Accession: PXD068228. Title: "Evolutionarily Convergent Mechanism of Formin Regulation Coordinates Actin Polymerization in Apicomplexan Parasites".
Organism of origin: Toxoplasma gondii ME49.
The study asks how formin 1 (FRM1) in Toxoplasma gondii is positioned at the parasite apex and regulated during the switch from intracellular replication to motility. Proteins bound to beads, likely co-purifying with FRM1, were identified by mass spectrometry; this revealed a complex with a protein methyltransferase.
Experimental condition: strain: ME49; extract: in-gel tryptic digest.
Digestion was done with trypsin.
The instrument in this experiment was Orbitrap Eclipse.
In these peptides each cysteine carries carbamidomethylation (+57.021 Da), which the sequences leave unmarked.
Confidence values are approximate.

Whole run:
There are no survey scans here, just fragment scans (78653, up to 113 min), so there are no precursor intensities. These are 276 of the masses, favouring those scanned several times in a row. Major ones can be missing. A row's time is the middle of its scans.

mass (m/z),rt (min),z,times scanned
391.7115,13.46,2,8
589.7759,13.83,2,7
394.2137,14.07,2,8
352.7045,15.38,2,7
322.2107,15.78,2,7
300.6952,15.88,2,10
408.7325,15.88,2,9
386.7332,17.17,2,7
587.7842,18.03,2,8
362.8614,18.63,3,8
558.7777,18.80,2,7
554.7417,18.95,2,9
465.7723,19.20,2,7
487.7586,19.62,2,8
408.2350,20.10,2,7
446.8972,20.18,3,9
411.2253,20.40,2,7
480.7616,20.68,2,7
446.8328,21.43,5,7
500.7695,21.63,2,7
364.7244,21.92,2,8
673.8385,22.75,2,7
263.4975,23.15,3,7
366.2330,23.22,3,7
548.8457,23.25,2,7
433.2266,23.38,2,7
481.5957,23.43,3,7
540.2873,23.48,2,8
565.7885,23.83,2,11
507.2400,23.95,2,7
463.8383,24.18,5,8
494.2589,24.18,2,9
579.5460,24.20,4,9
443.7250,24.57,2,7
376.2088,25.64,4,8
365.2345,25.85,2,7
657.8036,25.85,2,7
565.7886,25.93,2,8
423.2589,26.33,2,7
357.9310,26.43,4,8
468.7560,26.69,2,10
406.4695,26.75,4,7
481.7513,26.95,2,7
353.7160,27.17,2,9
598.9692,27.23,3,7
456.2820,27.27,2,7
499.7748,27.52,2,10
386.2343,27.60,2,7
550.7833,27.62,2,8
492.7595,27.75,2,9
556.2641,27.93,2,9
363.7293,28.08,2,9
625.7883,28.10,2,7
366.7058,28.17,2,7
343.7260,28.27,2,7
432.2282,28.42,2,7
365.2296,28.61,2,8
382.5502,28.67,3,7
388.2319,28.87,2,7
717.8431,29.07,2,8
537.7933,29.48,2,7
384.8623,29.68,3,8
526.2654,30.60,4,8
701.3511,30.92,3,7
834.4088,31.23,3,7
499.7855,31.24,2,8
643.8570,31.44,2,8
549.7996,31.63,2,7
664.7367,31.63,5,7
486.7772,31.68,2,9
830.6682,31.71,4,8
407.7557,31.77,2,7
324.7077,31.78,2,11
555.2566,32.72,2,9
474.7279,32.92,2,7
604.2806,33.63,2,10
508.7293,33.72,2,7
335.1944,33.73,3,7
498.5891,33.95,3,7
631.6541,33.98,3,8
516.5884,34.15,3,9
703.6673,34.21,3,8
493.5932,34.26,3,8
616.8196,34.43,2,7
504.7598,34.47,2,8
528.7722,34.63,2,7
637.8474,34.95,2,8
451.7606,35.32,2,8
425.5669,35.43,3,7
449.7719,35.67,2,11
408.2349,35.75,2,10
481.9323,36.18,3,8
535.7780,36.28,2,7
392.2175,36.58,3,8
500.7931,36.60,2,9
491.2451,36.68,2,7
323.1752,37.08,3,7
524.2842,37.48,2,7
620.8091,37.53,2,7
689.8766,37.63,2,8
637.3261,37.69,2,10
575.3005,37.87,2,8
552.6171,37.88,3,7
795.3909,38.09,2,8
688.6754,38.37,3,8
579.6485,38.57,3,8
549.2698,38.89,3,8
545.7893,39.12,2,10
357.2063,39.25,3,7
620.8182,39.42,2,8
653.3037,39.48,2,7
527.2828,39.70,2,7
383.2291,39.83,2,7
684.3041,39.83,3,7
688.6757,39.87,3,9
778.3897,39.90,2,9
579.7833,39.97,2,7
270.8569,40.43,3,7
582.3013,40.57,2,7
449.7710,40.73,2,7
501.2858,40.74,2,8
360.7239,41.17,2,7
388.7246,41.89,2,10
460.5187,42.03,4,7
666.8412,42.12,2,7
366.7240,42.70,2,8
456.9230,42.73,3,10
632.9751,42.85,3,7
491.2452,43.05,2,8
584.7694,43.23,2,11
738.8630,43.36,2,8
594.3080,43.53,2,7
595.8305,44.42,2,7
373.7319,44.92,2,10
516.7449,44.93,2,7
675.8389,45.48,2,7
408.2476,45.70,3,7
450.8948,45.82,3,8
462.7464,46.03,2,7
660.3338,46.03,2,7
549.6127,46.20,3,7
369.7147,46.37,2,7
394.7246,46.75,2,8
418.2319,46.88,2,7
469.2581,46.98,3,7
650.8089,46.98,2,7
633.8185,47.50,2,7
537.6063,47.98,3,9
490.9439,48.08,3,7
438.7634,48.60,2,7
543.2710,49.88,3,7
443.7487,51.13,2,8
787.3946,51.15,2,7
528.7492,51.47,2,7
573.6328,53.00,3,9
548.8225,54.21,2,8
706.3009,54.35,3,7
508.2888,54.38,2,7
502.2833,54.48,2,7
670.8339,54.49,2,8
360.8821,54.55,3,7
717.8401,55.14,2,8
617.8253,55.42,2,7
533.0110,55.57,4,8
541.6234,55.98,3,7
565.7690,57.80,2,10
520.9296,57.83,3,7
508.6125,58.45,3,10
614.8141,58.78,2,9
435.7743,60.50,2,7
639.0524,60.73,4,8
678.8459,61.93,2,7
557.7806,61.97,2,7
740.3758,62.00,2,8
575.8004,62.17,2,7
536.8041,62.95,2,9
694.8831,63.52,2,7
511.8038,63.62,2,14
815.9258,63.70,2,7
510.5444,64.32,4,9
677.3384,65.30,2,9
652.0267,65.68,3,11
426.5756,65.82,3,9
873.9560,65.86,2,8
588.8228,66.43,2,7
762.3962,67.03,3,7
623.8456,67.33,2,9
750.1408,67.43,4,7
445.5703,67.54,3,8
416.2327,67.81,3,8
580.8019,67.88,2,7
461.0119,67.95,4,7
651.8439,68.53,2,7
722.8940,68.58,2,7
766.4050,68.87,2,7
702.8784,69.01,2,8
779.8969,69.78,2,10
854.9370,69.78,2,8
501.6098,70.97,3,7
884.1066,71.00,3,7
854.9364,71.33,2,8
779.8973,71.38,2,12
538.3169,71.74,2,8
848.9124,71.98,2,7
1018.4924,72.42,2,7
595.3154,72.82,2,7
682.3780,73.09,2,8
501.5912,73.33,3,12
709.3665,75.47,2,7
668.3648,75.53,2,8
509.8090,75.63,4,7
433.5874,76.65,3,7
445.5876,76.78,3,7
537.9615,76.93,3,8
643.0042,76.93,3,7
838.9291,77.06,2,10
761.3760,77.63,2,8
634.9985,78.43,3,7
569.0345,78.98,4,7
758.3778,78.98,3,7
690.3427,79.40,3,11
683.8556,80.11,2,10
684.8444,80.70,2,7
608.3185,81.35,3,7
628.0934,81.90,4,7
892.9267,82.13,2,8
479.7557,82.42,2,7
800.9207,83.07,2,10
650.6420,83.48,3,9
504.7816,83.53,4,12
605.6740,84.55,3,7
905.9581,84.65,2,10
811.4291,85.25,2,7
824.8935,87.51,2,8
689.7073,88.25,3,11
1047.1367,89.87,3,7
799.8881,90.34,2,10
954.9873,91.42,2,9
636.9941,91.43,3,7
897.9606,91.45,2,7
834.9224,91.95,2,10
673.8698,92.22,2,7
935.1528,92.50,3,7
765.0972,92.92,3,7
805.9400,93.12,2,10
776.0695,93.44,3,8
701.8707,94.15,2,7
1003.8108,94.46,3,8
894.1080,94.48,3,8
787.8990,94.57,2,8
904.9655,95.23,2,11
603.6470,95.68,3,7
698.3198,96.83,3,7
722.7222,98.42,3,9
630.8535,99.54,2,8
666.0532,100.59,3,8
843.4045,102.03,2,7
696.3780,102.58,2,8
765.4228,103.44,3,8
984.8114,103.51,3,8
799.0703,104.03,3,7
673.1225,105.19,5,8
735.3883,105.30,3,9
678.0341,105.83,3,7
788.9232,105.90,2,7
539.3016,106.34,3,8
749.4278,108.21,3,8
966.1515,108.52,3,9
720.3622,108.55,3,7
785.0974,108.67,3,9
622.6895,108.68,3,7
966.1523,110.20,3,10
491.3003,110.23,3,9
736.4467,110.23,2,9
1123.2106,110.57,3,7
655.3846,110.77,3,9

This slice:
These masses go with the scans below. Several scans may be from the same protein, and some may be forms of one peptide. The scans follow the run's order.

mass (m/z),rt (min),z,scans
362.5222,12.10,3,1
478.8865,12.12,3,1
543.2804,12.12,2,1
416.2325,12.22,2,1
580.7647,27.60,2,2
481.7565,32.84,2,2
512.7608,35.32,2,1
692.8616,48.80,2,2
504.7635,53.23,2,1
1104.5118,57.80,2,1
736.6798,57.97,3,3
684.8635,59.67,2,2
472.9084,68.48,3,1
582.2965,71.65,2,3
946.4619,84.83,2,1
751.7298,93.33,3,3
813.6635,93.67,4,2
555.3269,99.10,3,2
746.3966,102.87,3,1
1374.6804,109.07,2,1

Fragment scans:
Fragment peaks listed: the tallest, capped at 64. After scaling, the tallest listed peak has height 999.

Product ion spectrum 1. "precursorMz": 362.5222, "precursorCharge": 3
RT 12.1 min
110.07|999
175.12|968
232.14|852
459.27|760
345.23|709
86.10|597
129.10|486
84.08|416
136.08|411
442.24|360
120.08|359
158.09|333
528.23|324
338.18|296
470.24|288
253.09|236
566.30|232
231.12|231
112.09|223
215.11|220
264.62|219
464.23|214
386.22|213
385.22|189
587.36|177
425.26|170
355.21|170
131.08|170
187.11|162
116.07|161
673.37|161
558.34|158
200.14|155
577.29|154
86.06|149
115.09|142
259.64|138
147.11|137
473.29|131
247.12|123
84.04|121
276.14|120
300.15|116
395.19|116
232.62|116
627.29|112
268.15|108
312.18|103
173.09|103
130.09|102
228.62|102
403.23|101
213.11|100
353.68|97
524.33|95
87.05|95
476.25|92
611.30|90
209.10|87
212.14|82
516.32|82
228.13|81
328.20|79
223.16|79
Candidates, best first:
- M[+15.9949]KHDVNLGR, probability 99%
Protein: Pre-mRNA processing splicing factor PRP8 (PRP8, A0A125YYU2)
Interpreted peaks:
y1 175.12
y2 232.14
y3 345.23
y4 459.27
y5 558.34
y6 673.37
b2 276.14
b4 528.23
b4 2+ 264.62
b5 627.29
y1-NH3 158.09
y2-NH3 215.11
y3-NH3 328.20
y4-NH3 442.24
b2-CH4SO 212.14
b3-H2O 395.19
b4-CH4SO 464.23
int(NL-CO) 200.14
int(NL) 228.13
int(HD) 253.09
imm. K-NH3 84.08
imm. L/I 86.10
imm. N 87.05
imm. H 110.07
imm. R-NH3 112.09

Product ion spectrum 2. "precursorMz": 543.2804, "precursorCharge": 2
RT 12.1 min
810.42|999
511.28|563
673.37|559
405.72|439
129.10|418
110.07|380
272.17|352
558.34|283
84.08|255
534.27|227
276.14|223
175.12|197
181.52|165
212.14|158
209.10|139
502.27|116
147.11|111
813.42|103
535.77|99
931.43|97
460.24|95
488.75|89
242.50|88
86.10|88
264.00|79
Same neutral mass as scan 1, at another charge and at about the same time. Recurring here: scan 1's b2, y1, y5 and y6.
Candidates, best first:
- M[+15.9949]KHDVNLGR, probability 99%
Protein: Pre-mRNA processing splicing factor PRP8 (PRP8, A0A125YYU2)
Interpreted peaks:
y1 175.12
y5 558.34
y6 673.37
y7 810.42
y7 2+ 405.72
b2 276.14
b2-CH4SO 212.14
p-CH4SO 2+ 511.28
p-H2O 2+ 534.27
imm. K-NH3 84.08
imm. L/I 86.10
imm. H 110.07

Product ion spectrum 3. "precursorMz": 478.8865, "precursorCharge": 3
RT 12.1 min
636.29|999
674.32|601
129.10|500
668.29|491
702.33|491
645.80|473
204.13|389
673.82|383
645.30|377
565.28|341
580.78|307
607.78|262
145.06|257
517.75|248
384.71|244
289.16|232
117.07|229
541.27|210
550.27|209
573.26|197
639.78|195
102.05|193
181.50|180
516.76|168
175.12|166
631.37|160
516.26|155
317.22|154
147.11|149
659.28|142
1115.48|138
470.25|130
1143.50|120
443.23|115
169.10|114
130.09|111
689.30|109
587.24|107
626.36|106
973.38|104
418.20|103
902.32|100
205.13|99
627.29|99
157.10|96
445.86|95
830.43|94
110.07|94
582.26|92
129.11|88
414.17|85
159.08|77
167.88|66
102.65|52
Candidates, best first:
- VGDEGM[+15.9949]KHFENR, probability 99%
Protein: Pre-mRNA processing splicing factor PRP8 (PRP8, A0A125YYU2)
Interpreted peaks:
y1 175.12
y2 289.16
y3 418.20
y4 565.28
y5 702.33
y6 830.43
y8 2+ 517.75
y10 2+ 639.78
y11 2+ 668.29
y11 3+ 445.86
b2 157.10
y9-H2O 2+ 573.26
y10-CH4SO 2+ 607.78
y11-CH4SO 2+ 636.29
a2 129.10
imm. E 102.05
imm. H 110.07

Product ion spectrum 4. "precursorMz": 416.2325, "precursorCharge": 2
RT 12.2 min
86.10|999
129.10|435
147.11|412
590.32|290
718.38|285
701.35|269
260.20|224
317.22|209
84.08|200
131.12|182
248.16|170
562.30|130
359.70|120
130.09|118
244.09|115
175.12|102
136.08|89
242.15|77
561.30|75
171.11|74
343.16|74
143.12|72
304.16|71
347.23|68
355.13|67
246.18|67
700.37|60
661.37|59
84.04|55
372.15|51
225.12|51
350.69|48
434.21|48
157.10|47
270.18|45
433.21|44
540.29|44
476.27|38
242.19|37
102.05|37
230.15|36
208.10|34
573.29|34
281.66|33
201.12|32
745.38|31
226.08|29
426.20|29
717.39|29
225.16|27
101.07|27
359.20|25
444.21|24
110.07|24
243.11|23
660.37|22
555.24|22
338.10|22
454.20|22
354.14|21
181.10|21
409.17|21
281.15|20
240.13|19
Candidates, best first:
- LQNEVTK, probability 99%
Protein: Pre-mRNA processing splicing factor PRP8 (PRP8, A0A125YYU2)
Interpreted peaks:
y1 147.11
y2 248.16
y3 347.23
y4 476.27
y5 590.32
y6 718.38
b2 242.15
y1-H2O 129.10
y1-NH3 130.09
y2-H2O 230.15
y5-NH3 573.29
y6-H2O 700.37
y6-NH3 701.35
y6-H2O 2+ 350.69
b2-NH3 225.12
int(VT) 201.12
int(NE-H2O) 226.08
int(QN) 243.11
int(NE) 244.09
int(NEV) 343.16
int(QNE-H2O) 354.14
int(QNE) 372.15
int(NEVT) 444.21
imm. E-H2O 84.04
imm. K-NH3 84.08
imm. L/I 86.10
imm. Q 101.07
imm. E 102.05

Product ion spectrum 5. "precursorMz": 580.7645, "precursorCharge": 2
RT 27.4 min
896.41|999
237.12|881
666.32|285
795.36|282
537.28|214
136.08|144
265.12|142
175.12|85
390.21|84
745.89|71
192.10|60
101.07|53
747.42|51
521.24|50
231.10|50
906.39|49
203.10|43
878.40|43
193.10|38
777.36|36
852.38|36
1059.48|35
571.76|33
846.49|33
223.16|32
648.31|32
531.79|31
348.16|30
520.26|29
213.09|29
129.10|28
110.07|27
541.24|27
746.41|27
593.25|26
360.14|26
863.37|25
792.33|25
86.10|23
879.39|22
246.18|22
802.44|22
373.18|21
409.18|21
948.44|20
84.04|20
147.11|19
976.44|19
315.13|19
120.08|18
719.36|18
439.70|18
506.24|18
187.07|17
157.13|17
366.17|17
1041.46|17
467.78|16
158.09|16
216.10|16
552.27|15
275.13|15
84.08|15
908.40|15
Candidates, best first:
- TYTEEFSQR, probability 99%
Protein: Pre-mRNA processing splicing factor PRP8 (PRP8, A0A125YYU2)
Interpreted peaks:
y1 175.12
y3 390.21
y4 537.28
y5 666.32
y6 795.36
y7 896.41
y8 1059.48
b2 265.12
b3 366.17
y1-NH3 158.09
y3-NH3 373.18
y4-NH3 520.26
y5-H2O 648.31
y6-H2O 777.36
y7-H2O 878.40
y7-NH3 879.39
y7-H2O 2+ 439.70
y8-H2O 1041.46
y8-H2O 2+ 521.24
b3-H2O 348.16
a2 237.12
p-H2O 2+ 571.76
int(TE-CO) 203.10
int(TE-H2O) 213.09
int(SQ) 216.10
int(TE) 231.10
int(TEE) 360.14
imm. E-H2O 84.04
imm. Q 101.07
imm. F 120.08
imm. Y 136.08

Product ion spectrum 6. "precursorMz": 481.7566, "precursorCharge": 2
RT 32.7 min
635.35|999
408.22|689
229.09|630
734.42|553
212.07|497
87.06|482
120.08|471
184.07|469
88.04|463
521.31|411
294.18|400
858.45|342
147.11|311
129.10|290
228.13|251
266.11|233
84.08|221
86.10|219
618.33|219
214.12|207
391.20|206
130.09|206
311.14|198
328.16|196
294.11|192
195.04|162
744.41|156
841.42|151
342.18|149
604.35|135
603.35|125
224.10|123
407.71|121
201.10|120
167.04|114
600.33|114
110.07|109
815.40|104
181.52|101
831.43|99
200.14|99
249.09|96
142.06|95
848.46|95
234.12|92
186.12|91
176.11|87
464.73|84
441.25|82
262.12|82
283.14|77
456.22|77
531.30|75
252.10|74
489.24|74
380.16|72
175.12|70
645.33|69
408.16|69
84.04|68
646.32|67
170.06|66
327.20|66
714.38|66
Candidates, best first:
- NNVNINFK, probability 99%
Protein: Pre-mRNA processing splicing factor PRP8 (PRP8, A0A125YYU2)
Interpreted peaks:
y1 147.11
y2 294.18
y3 408.22
y4 521.31
y5 635.35
y6 734.42
y7 848.46
b2 229.09
b3 328.16
y1-H2O 129.10
y1-NH3 130.09
y3-NH3 391.20
y5-NH3 618.33
y7-NH3 831.43
b2-NH3 212.07
b3-NH3 311.14
a1 87.06
a2 201.10
int(NV-CO) 186.12
int(NI-CO) 200.14
int(NV) 214.12
int(NI) 228.13
int(NF-CO) 234.12
int(NF) 262.12
int(VNI) 327.20
int(NIN) 342.18
int(NVNI) 441.25
imm. K-NH3 84.08
imm. L/I 86.10
imm. F 120.08

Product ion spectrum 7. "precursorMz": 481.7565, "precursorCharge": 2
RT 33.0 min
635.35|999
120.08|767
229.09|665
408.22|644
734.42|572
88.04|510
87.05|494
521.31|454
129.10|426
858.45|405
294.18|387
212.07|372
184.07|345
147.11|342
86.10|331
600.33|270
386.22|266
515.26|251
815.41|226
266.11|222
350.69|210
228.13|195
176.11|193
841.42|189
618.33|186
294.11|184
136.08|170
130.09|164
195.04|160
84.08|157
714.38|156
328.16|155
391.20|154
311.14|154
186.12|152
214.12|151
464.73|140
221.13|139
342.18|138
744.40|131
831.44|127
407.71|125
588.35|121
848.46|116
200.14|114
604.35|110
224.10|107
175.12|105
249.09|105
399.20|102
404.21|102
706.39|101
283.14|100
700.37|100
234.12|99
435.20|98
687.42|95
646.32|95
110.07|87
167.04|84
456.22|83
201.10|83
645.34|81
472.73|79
The same precursor as scan 6 and at about the same time. The peaks in common include scan 6's b2, b3, y1, y2, y4, y5, y6 and y7.
Candidates, best first:
- NNVNINFK, probability 99%
Protein: Pre-mRNA processing splicing factor PRP8 (PRP8, A0A125YYU2)
Interpreted peaks:
y1 147.11
y2 294.18
y4 521.31
y5 635.35
y6 734.42
y7 848.46
b2 229.09
b3 328.16
y1-H2O 129.10
y1-NH3 130.09
y3-NH3 391.20
y5-NH3 618.33
y7-NH3 831.44
b2-NH3 212.07
b3-NH3 311.14
a1 87.05
a2 201.10
int(NV-CO) 186.12
int(NI-CO) 200.14
int(NV) 214.12
int(NI) 228.13
int(NIN) 342.18
imm. K-NH3 84.08
imm. L/I 86.10
imm. F 120.08

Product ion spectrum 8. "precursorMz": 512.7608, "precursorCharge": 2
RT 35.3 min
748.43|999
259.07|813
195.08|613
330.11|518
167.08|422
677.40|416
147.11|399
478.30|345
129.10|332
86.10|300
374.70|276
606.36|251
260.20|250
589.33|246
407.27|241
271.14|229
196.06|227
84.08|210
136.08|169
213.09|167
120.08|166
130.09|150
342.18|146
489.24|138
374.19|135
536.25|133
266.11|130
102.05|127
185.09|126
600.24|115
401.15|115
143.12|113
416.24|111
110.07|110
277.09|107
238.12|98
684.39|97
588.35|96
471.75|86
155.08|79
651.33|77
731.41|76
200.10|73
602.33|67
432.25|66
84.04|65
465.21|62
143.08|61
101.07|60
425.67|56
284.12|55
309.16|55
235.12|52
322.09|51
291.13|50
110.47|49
Candidates, best first:
- EM[+15.9949]AAQAFLK, probability 99%
Protein: Pre-mRNA processing splicing factor PRP8 (PRP8, A0A125YYU2)
Interpreted peaks:
y1 147.11
y2 260.20
y3 407.27
y4 478.30
y5 606.36
y6 677.40
y7 748.43
b2 277.09
y1-H2O 129.10
y1-NH3 130.09
y5-NH3 589.33
y7-NH3 731.41
b2-CH4SO 213.09
b2-H2O 259.07
b3-CH4SO 284.12
b3-H2O 330.11
b4-H2O 401.15
b6-H2O 600.24
a1 102.05
int(AA) 143.08
int(AQ) 200.10
int(AAQ) 271.14
int(AAQA) 342.18
imm. E-H2O 84.04
imm. K-NH3 84.08
imm. L/I 86.10
imm. Q 101.07
imm. F 120.08

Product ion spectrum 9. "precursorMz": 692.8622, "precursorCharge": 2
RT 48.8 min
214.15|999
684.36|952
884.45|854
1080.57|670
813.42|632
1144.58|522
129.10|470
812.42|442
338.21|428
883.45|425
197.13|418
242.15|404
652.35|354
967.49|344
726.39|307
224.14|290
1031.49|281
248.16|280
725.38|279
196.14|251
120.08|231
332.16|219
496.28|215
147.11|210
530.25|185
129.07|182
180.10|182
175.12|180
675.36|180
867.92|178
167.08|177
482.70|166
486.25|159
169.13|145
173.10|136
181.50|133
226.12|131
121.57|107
Candidates, best first:
- QILM[+15.9949]ASGATTFTK, probability 99%
Protein: Pre-mRNA processing splicing factor PRP8 (PRP8, A0A125YYU2)
Interpreted peaks:
y1 147.11
y2 248.16
y4 496.28
y7 725.38
y8 812.42
y9 883.45
b2 242.15
y1-H2O 129.10
b2-H2O 224.14
b3-NH3 338.21
a2 214.15
int(GA) 129.07
imm. F 120.08

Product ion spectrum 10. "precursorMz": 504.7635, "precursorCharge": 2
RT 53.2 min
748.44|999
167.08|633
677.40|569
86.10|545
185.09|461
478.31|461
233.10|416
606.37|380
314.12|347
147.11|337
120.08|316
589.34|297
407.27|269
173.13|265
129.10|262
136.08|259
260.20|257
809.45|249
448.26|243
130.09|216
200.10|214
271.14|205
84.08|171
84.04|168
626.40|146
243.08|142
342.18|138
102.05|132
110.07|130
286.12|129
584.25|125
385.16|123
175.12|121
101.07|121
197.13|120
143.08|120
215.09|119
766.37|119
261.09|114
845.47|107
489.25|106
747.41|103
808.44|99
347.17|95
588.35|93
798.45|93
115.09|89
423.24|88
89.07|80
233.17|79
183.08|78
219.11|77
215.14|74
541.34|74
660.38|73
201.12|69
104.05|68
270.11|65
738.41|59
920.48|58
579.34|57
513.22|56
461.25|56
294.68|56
Relative to scan 8, the neutral mass is about 15.99 Da lighter. Recurring here: that scan's y1, y2, y3, y4, y5, y6 and y7. Shifted by that mass: scan 8's b2 to 261.09.
Candidates, best first:
- EMAAQAFLK, probability 99%
Protein: Pre-mRNA processing splicing factor PRP8 (PRP8, A0A125YYU2)
Interpreted peaks:
y1 147.11
y2 260.20
y3 407.27
y4 478.31
y5 606.37
y6 677.40
y7 748.44
b2 261.09
y1-H2O 129.10
y1-NH3 130.09
y5-NH3 589.34
y6-NH3 660.38
b2-H2O 243.08
b3-H2O 314.12
b4-H2O 385.16
b5-H2O 513.22
b6-H2O 584.25
a1 102.05
a2 233.10
int(AA-CO) 115.09
int(AA) 143.08
int(AQ) 200.10
int(AF) 219.11
int(AAQ) 271.14
int(AAQA) 342.18
int(QAF) 347.17
imm. E-H2O 84.04
imm. K-NH3 84.08
imm. L/I 86.10
imm. Q 101.07
imm. M 104.05
imm. F 120.08

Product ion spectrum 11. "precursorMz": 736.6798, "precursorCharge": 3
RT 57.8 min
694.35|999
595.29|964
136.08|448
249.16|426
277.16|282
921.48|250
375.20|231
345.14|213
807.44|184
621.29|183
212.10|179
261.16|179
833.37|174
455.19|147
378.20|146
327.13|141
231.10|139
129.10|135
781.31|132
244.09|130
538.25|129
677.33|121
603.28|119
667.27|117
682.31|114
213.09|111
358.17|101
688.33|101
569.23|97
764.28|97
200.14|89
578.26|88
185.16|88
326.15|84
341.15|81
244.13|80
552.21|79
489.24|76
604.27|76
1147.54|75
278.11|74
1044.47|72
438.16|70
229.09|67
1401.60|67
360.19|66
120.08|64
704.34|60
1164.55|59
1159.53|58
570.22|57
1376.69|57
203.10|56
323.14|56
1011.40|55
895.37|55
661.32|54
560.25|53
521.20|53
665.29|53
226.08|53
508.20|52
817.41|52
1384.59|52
Candidates, best first:
- YLTENPDPNNENIVGYNNK, probability 99%
Protein: Pre-mRNA processing splicing factor PRP8 (PRP8, A0A125YYU2)
Interpreted peaks:
y2 261.16
y3 375.20
y5 595.29
y6 694.35
y7 807.44
y8 921.48
y12 2+ 688.33
b2 277.16
b3 378.20
b5 621.29
b7 833.37
b9 1044.47
b12 1401.60
y1-H2O 129.10
y2-NH3 244.13
y3-NH3 358.17
y5-NH3 578.26
y6-NH3 677.33
y10-NH3 1147.54
b3-H2O 360.19
b4-H2O 489.24
b5-H2O 603.28
b5-NH3 604.27
a2 249.16
int(TE-CO) 203.10
int(NP) 212.10
int(PD) 213.09
int(EN-H2O) 226.08
int(NN) 229.09
int(TE) 231.10
int(EN) 244.09
int(YN) 278.11
int(ENP-H2O) 323.14
int(PNN) 326.15
int(NPD) 327.13
int(ENP) 341.15
int(TEN) 345.14
int(PNNE) 455.19
int(PNNEN) 569.23
int(PDPNNE) 667.27
int(PNNENI) 682.31
imm. Y 136.08

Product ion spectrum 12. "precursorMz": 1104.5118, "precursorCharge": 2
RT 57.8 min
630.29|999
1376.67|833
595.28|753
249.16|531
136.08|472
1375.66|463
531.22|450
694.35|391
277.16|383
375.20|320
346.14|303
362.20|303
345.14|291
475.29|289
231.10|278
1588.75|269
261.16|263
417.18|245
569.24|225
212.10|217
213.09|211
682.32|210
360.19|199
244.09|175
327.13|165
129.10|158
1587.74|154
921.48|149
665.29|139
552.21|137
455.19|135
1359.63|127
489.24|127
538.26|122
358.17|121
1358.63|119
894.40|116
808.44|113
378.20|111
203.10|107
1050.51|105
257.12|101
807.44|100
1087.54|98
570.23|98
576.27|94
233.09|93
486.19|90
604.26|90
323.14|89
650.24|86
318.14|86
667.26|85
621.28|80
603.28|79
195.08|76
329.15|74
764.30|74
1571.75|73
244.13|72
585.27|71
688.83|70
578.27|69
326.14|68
Same neutral mass as scan 11, at another charge and at about the same time. Recurring here: that scan's b3, b5, y2, y3, y5, y6, y7 and y8.
Candidates, best first:
- YLTENPDPNNENIVGYNNK, probability 99%
Protein: Pre-mRNA processing splicing factor PRP8 (PRP8, A0A125YYU2)
Interpreted peaks:
y2 261.16
y3 375.20
y4 538.26
y5 595.28
y6 694.35
y7 807.44
y8 921.48
y9 1050.51
y12 1375.66
y14 1587.74
b2 277.16
b3 378.20
b5 621.28
y1-H2O 129.10
y2-NH3 244.13
y3-NH3 358.17
y12-NH3 1358.63
b3-H2O 360.19
b4-H2O 489.24
b5-H2O 603.28
b5-NH3 604.26
a2 249.16
int(PNN) 326.14
int(NPD) 327.13
int(TEN) 345.14
int(PNNE) 455.19
int(PNNEN) 569.24
int(PNNENI) 682.32
imm. Y 136.08
y12-NH3 M+1 1359.63
y14 M+1 1588.75

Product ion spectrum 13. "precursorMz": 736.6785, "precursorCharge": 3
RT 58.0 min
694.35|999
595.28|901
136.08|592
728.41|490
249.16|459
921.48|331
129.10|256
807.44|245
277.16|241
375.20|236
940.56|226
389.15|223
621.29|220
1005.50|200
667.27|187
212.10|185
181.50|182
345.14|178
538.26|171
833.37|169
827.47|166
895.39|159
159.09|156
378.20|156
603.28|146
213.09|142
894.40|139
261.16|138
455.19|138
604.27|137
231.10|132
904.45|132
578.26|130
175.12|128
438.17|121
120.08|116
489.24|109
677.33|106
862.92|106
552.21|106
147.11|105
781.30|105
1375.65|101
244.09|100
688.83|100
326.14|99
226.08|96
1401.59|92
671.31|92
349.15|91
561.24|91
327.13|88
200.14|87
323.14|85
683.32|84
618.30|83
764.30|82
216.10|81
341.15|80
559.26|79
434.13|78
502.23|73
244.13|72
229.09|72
Same precursor as scan 11 and at about the same time. Recurring here: scan 11's b7, b12, y2, y3, y5, y6, y7 and y8.
Candidates, best first:
- YLTENPDPNNENIVGYNNK, probability 99%
Protein: Pre-mRNA processing splicing factor PRP8 (PRP8, A0A125YYU2)
Interpreted peaks:
y1 147.11
y2 261.16
y3 375.20
y4 538.26
y5 595.28
y6 694.35
y7 807.44
y8 921.48
y12 1375.65
b2 277.16
b3 378.20
b5 621.29
b7 833.37
b12 1401.59
y1-H2O 129.10
y2-NH3 244.13
y5-NH3 578.26
y6-NH3 677.33
y8-NH3 904.45
b4-H2O 489.24
b5-H2O 603.28
b5-NH3 604.27
a2 249.16
int(NP) 212.10
int(PD) 213.09
int(EN-CO) 216.10
int(EN-H2O) 226.08
int(NN) 229.09
int(TE) 231.10
int(EN) 244.09
int(ENP-H2O) 323.14
int(PNN) 326.14
int(NPD) 327.13
int(ENP) 341.15
int(TEN) 345.14
int(PNNE) 455.19
int(PDPNNE) 667.27
imm. Y 136.08

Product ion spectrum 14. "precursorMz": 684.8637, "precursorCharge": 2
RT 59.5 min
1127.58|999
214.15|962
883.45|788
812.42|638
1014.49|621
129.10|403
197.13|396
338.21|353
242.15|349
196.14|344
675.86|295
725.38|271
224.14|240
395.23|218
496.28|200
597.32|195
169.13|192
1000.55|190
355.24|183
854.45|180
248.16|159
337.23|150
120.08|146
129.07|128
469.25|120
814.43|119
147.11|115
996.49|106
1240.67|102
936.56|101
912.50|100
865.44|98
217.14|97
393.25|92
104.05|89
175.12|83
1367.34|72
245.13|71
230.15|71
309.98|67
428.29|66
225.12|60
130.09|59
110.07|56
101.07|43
Against scan 9, the neutral mass is about 16.00 Da lighter. Shared peaks include that scan's b2, y1, y2, y4, y7, y8 and y9.
Candidates, best first:
- QILMASGATTFTK, probability 99%
Protein: Pre-mRNA processing splicing factor PRP8 (PRP8, A0A125YYU2)
Interpreted peaks:
y1 147.11
y2 248.16
y3 395.23
y4 496.28
y5 597.32
y7 725.38
y8 812.42
y9 883.45
y10 1014.49
y11 1127.58
y12 1240.67
b2 242.15
b3 355.24
y1-H2O 129.10
y1-NH3 130.09
y2-H2O 230.15
y9-H2O 865.44
y10-H2O 996.49
b2-H2O 224.14
b2-NH3 225.12
b3-H2O 337.23
b3-NH3 338.21
b4-NH3 469.25
a1 101.07
a2 214.15
p-H2O 2+ 675.86
int(GA) 129.07
int(LM-CO) 217.14
int(LM) 245.13
imm. M 104.05
imm. F 120.08

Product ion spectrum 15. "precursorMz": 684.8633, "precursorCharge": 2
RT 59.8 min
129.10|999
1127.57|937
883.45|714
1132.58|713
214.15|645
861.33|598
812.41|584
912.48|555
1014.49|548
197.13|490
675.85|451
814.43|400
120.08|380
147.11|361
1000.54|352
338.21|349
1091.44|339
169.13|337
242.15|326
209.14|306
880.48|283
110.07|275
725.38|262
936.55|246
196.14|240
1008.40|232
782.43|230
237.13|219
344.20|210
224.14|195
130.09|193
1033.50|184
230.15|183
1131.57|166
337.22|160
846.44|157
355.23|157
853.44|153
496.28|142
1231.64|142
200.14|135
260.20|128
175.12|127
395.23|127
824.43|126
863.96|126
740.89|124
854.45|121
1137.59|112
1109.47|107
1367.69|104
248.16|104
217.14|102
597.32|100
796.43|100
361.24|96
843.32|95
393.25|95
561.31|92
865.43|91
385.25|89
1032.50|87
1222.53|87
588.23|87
Same precursor as scan 14 and at about the same time. The peaks in common include scan 14's y3, y4, y5, y7, y8, y9, y10 and y11.
Candidates, best first:
- QILMASGATTFTK, probability 99%
Protein: Pre-mRNA processing splicing factor PRP8 (PRP8, A0A125YYU2)
Interpreted peaks:
y1 147.11
y2 248.16
y3 395.23
y4 496.28
y5 597.32
y7 725.38
y8 812.41
y9 883.45
y10 1014.49
y11 1127.57
b2 242.15
b3 355.23
y1-H2O 129.10
y1-NH3 130.09
y2-H2O 230.15
y9-H2O 865.43
b2-H2O 224.14
b3-H2O 337.22
b3-NH3 338.21
a2 214.15
imm. F 120.08

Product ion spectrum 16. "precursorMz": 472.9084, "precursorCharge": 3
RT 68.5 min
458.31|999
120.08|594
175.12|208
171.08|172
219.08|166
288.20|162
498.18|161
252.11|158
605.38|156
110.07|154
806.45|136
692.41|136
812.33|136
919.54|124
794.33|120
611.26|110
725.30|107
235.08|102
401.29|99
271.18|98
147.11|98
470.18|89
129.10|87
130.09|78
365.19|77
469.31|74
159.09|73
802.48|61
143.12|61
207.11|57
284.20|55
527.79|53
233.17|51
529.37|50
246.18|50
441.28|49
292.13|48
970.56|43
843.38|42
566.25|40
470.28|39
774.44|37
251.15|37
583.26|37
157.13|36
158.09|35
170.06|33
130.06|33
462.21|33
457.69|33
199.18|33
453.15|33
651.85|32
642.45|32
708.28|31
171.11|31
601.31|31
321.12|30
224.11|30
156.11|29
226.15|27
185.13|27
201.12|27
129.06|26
Candidates, best first:
- DMNHINSFGLIR, probability 99%
Protein: Pre-mRNA processing splicing factor PRP8 (PRP8, A0A125YYU2)
Interpreted peaks:
y1 175.12
y2 288.20
y3 401.29
y4 458.31
y5 605.38
y6 692.41
y7 806.45
y8 919.54
b4 498.18
b5 611.26
b6 725.30
b7 812.33
y1-NH3 158.09
y2-NH3 271.18
y4-NH3 441.28
b6-NH3 708.28
b7-H2O 794.33
a2 219.08
a4 470.18
a5 583.26
int(GL-CO) 143.12
int(GL) 171.11
int(NH-CO) 224.11
int(HI) 251.15
int(NH) 252.11
int(GLI) 284.20
int(NHI) 365.19
imm. H 110.07
imm. F 120.08

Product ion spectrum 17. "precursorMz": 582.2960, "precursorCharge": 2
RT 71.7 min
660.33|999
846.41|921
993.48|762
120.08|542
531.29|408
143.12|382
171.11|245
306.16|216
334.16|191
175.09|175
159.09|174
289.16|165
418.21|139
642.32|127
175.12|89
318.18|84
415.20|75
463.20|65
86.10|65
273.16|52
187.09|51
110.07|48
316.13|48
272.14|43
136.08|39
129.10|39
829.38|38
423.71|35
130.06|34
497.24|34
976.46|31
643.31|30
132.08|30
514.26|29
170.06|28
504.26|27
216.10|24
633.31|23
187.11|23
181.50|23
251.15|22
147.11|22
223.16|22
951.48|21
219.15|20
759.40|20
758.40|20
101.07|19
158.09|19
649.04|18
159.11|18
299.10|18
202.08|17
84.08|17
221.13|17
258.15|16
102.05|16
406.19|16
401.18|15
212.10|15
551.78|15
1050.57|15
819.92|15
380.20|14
Candidates, best first:
- AVFWEIENR, probability 99%
Protein: Pre-mRNA processing splicing factor PRP8 (PRP8, A0A125YYU2)
Interpreted peaks:
y1 175.12
y2 289.16
y3 418.21
y4 531.29
y5 660.33
y6 846.41
y6 2+ 423.71
y7 993.48
y7 2+ 497.24
b2 171.11
b3 318.18
b4 504.26
b5 633.31
y1-NH3 158.09
y2-NH3 272.14
y3-NH3 401.18
y4-NH3 514.26
y5-H2O 642.32
y5-NH3 643.31
y6-NH3 829.38
y6-NH3 2+ 415.20
y7-NH3 976.46
a2 143.12
int(FW-CO) 306.16
int(WE) 316.13
int(FW) 334.16
int(FWE) 463.20
imm. L/I 86.10
imm. E 102.05
imm. F 120.08
imm. W 159.09

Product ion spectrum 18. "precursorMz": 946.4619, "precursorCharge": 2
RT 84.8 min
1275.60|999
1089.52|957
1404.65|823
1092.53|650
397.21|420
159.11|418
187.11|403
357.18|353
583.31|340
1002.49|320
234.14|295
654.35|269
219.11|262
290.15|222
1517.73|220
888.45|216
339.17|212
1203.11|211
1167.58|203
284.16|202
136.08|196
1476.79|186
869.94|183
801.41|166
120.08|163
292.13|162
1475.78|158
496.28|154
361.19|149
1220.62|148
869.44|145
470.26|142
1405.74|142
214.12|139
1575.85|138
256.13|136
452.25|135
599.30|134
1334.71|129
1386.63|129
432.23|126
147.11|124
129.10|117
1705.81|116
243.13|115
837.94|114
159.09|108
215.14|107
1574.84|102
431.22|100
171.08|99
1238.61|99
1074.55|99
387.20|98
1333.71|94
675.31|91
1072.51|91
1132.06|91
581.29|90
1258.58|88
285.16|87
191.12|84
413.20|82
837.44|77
Candidates, best first:
- SVSTLEWSNSFASVYSK, probability 99%
Protein: Pre-mRNA processing splicing factor PRP8 (PRP8, A0A125YYU2)
Interpreted peaks:
y1 147.11
y2 234.14
y3 397.21
y4 496.28
y5 583.31
y6 654.35
y7 801.41
y8 888.45
y9 1002.49
y10 1089.52
y11 1275.60
y12 1404.65
y13 1517.73
y15 1705.81
b2 187.11
y1-H2O 129.10
y11-NH3 1258.58
y12-H2O 1386.63
b3-H2O 256.13
b4-H2O 357.18
b5-H2O 470.26
b6-H2O 599.30
a2 159.11
int(TL) 215.14
int(LE) 243.13
int(STLE) 431.22
imm. F 120.08
imm. Y 136.08
imm. W 159.09
Likely interfering peptide: FAAAAAADSADEAVVAALKPASSSGSSLSGR/3 at m/z 945.81, with b2 219.11, b3 290.15, b4 361.19, b5 432.23, y12 1092.53, y13 1220.62, y14 1333.71, y16 1475.78, y17 1574.84

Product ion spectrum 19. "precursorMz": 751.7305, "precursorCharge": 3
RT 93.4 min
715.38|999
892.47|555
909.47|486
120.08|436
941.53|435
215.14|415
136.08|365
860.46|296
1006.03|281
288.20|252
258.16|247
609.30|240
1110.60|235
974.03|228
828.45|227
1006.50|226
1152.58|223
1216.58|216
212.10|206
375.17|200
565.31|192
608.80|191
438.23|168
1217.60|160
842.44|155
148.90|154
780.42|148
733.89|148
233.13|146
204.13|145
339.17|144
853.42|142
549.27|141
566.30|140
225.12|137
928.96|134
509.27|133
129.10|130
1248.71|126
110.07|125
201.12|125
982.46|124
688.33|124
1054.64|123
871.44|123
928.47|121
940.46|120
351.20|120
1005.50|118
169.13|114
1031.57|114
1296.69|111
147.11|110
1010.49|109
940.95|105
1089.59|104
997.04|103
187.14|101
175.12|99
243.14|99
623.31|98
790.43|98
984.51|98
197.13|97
Candidates, best first:
- ELGGLGM[+15.9949]LSMGHILIPQSDLR, probability 98%
Protein: Pre-mRNA processing splicing factor PRP8 (PRP8, A0A125YYU2)
Interpreted peaks:
y1 175.12
y2 288.20
y6 715.38
y7 828.45
y8 941.53
y9 1054.64
y11 1248.71
y13 2+ 733.89
y14 2+ 790.43
y16 2+ 892.47
y19 2+ 1006.03
b2 243.14
y16-CH4SO 2+ 860.46
y19-CH4SO 2+ 974.03
y19-H2O 2+ 997.04
b2-H2O 225.12
b4-H2O 339.17
b6-H2O 509.27
a2 215.14
int(GLGM[+15.9949]) 375.17
imm. H 110.07

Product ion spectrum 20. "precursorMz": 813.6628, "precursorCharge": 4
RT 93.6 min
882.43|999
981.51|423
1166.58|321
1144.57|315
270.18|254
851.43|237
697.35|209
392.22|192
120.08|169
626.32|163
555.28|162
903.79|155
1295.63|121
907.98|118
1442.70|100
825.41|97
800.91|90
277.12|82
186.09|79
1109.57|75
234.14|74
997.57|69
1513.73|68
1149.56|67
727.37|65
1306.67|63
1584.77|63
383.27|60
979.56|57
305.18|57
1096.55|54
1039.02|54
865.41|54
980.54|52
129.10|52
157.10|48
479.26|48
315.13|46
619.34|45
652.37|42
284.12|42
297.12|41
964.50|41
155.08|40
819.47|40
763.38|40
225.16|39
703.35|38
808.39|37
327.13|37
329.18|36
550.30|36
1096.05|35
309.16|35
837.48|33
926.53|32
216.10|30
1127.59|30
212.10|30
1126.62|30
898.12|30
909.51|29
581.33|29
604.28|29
Candidates, best first:
- ATELAGPPNLPNDFLTFTDVETETRHPIR, probability 90%
Protein: Pre-mRNA processing splicing factor PRP8 (PRP8, A0A125YYU2)
Interpreted peaks:
y10 2+ 619.34
y12 2+ 727.37
y13 2+ 800.91
y15 2+ 907.98
y16 2+ 981.51
y17 2+ 1039.02
y18 2+ 1096.05
y19 2+ 1144.57
y19 3+ 763.38
y22 2+ 1306.67
y23 3+ 903.79
b9 851.43
b10 964.50
b2-H2O 155.08
b3-H2O 284.12
int(PPN) 309.16
int(PND) 327.13
imm. F 120.08
y18 2+ M+1 1096.55

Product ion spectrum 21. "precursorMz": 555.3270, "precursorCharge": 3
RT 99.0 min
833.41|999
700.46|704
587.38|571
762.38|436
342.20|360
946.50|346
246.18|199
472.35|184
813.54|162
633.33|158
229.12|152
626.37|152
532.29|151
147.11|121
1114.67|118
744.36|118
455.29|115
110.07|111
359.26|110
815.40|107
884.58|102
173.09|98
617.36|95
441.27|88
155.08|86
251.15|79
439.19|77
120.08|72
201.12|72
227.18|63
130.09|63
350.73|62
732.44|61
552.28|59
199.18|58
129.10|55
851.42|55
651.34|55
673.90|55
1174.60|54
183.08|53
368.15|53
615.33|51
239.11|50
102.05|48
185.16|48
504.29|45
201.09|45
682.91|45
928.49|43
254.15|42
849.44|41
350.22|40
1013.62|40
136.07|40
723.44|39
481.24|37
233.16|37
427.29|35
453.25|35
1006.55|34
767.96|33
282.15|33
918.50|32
Candidates, best first:
- EAVIHTEALLDLLVK, probability 99%
Protein: Pre-mRNA processing splicing factor PRP8 (PRP8, A0A125YYU2)
Interpreted peaks:
y1 147.11
y2 246.18
y3 359.26
y4 472.35
y5 587.38
y6 700.46
y6 2+ 350.73
y7 813.54
y8 884.58
y9 1013.62
y10 1114.67
y11 2+ 626.37
y12 2+ 682.91
y13 2+ 732.44
y14 2+ 767.96
b2 201.09
b6 651.34
b8 851.42
y1-H2O 129.10
y1-NH3 130.09
y11-H2O 2+ 617.36
y12-H2O 2+ 673.90
y13-H2O 2+ 723.44
b2-H2O 183.08
b3-H2O 282.15
b5-H2O 532.29
b6-H2O 633.33
b7-H2O 762.38
b8-H2O 833.41
b9-H2O 946.50
b11-H2O 1174.60
a1 102.05
a2 173.09
int(LL-CO) 199.18
int(LD-CO) 201.12
int(LL) 227.18
int(LD) 229.12
int(HT) 239.11
int(IH) 251.15
int(LLD) 342.20
int(VIH) 350.22
int(HTE) 368.15
int(HTEA) 439.19
int(DLLV) 441.27
int(LLDL) 455.29
int(IHTE) 481.24
imm. H 110.07

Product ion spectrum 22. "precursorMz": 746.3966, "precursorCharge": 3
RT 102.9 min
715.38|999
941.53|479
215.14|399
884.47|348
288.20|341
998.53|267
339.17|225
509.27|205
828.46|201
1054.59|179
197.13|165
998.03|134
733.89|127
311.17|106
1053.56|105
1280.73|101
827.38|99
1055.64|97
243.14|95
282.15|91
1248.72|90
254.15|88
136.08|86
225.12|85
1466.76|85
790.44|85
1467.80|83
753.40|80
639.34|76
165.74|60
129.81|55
Against scan 19, the neutral mass is about 16.00 Da lighter. The peaks in common include scan 19's b2, y2, y6, y7, y8, y11, y13 2+ and y14 2+. Shifted by that mass, divided by the ion's charge: that scan's y16 2+ to 884.47, y19 2+ to 998.03.
Candidates, best first:
- ELGGLGMLSMGHILIPQSDLR, probability 99%
Protein: Pre-mRNA processing splicing factor PRP8 (PRP8, A0A125YYU2)
Interpreted peaks:
y2 288.20
y6 715.38
y7 828.46
y8 941.53
y11 1248.72
y13 1466.76
y13 2+ 733.89
y14 2+ 790.44
y16 2+ 884.47
y19 2+ 998.03
y20 2+ 1054.59
b2 243.14
b2-H2O 225.12
b3-H2O 282.15
b4-H2O 339.17
b6-H2O 509.27
b8-H2O 753.40
a2 215.14
y19 2+ M+1 998.53

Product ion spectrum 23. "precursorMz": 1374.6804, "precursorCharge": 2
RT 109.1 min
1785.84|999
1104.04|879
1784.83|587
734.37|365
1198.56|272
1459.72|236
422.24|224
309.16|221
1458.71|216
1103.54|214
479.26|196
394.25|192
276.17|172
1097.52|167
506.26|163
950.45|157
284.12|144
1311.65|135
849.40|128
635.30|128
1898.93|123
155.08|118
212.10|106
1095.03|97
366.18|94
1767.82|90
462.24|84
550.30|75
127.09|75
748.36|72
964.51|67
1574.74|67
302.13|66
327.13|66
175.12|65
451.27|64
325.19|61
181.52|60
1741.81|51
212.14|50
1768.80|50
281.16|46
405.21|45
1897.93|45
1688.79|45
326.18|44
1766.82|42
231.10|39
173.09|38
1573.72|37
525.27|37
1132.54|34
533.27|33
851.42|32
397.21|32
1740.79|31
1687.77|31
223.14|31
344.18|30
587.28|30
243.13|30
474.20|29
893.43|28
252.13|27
Candidates, best first:
- ATELAGPPNLPNDFLTFTDVETETR, probability 90%
Protein: Pre-mRNA processing splicing factor PRP8 (PRP8, A0A125YYU2)
Interpreted peaks:
y1 175.12
y2 276.17
y3 405.21
y4 506.26
y5 635.30
y6 734.37
y7 849.40
y8 950.45
y9 1097.52
y10 1198.56
y11 1311.65
y12 1458.71
y14 1687.77
y15 1784.83
y16 1897.93
y19 2+ 1103.54
b2 173.09
b3 302.13
b9 851.42
b10 964.51
y15-H2O 1766.82
y15-NH3 1767.82
y19-NH3 2+ 1095.03
b2-H2O 155.08
b3-H2O 284.12
b4-H2O 397.21
b6-H2O 525.27
int(PN) 212.10
int(TE) 231.10
int(EL) 243.13
int(GPP) 252.13
int(PPN) 309.16
int(PNL) 325.19
int(PND) 327.13
int(TEL) 344.18
int(GPPN) 366.18
int(PPNL) 422.24
int(PNDF) 474.20
int(PNDFL) 587.28
y12 M+1 1459.72
y14 M+1 1688.79
y15 M+1 1785.84

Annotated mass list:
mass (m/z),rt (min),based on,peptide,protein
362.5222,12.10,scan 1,M[+15.9949]KHDVNLGR,PRP8
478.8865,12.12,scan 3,VGDEGM[+15.9949]KHFENR,PRP8
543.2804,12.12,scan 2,M[+15.9949]KHDVNLGR,PRP8
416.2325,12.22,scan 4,LQNEVTK,PRP8
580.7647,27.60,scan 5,TYTEEFSQR,PRP8
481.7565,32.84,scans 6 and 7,NNVNINFK,PRP8
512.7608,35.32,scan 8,EM[+15.9949]AAQAFLK,PRP8
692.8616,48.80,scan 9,QILM[+15.9949]ASGATTFTK,PRP8
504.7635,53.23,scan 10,EMAAQAFLK,PRP8
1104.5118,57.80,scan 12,YLTENPDPNNENIVGYNNK,PRP8
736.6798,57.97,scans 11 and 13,YLTENPDPNNENIVGYNNK,PRP8
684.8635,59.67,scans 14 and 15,QILMASGATTFTK,PRP8
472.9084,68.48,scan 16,DMNHINSFGLIR,PRP8
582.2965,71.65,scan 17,AVFWEIENR,PRP8
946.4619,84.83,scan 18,SVSTLEWSNSFASVYSK,PRP8
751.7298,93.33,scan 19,ELGGLGM[+15.9949]LSMGHILIPQSDLR,PRP8
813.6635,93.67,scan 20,ATELAGPPNLPNDFLTFTDVETETRHPIR,PRP8
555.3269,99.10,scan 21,EAVIHTEALLDLLVK,PRP8
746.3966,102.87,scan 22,ELGGLGMLSMGHILIPQSDLR,PRP8
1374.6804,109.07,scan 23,ATELAGPPNLPNDFLTFTDVETETR,PRP8

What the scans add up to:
- Scans 1, 2, 3, 4, 5, 6, 7, 8, 9, 10, 11, 12, 13, 14, 15, 16, 17, 18, 19, 20, 21, 22 and 23: 15 peptides of Pre-mRNA processing splicing factor PRP8 (PRP8, A0A125YYU2). These scans cover residues 1215-1234, 1260-1288, 1315-1333, 1345-1362, 1366-1382, 1404-1412, 1418-1445, 1448-1460, 1478-1492 and 1523-1543 of its 2538 residues.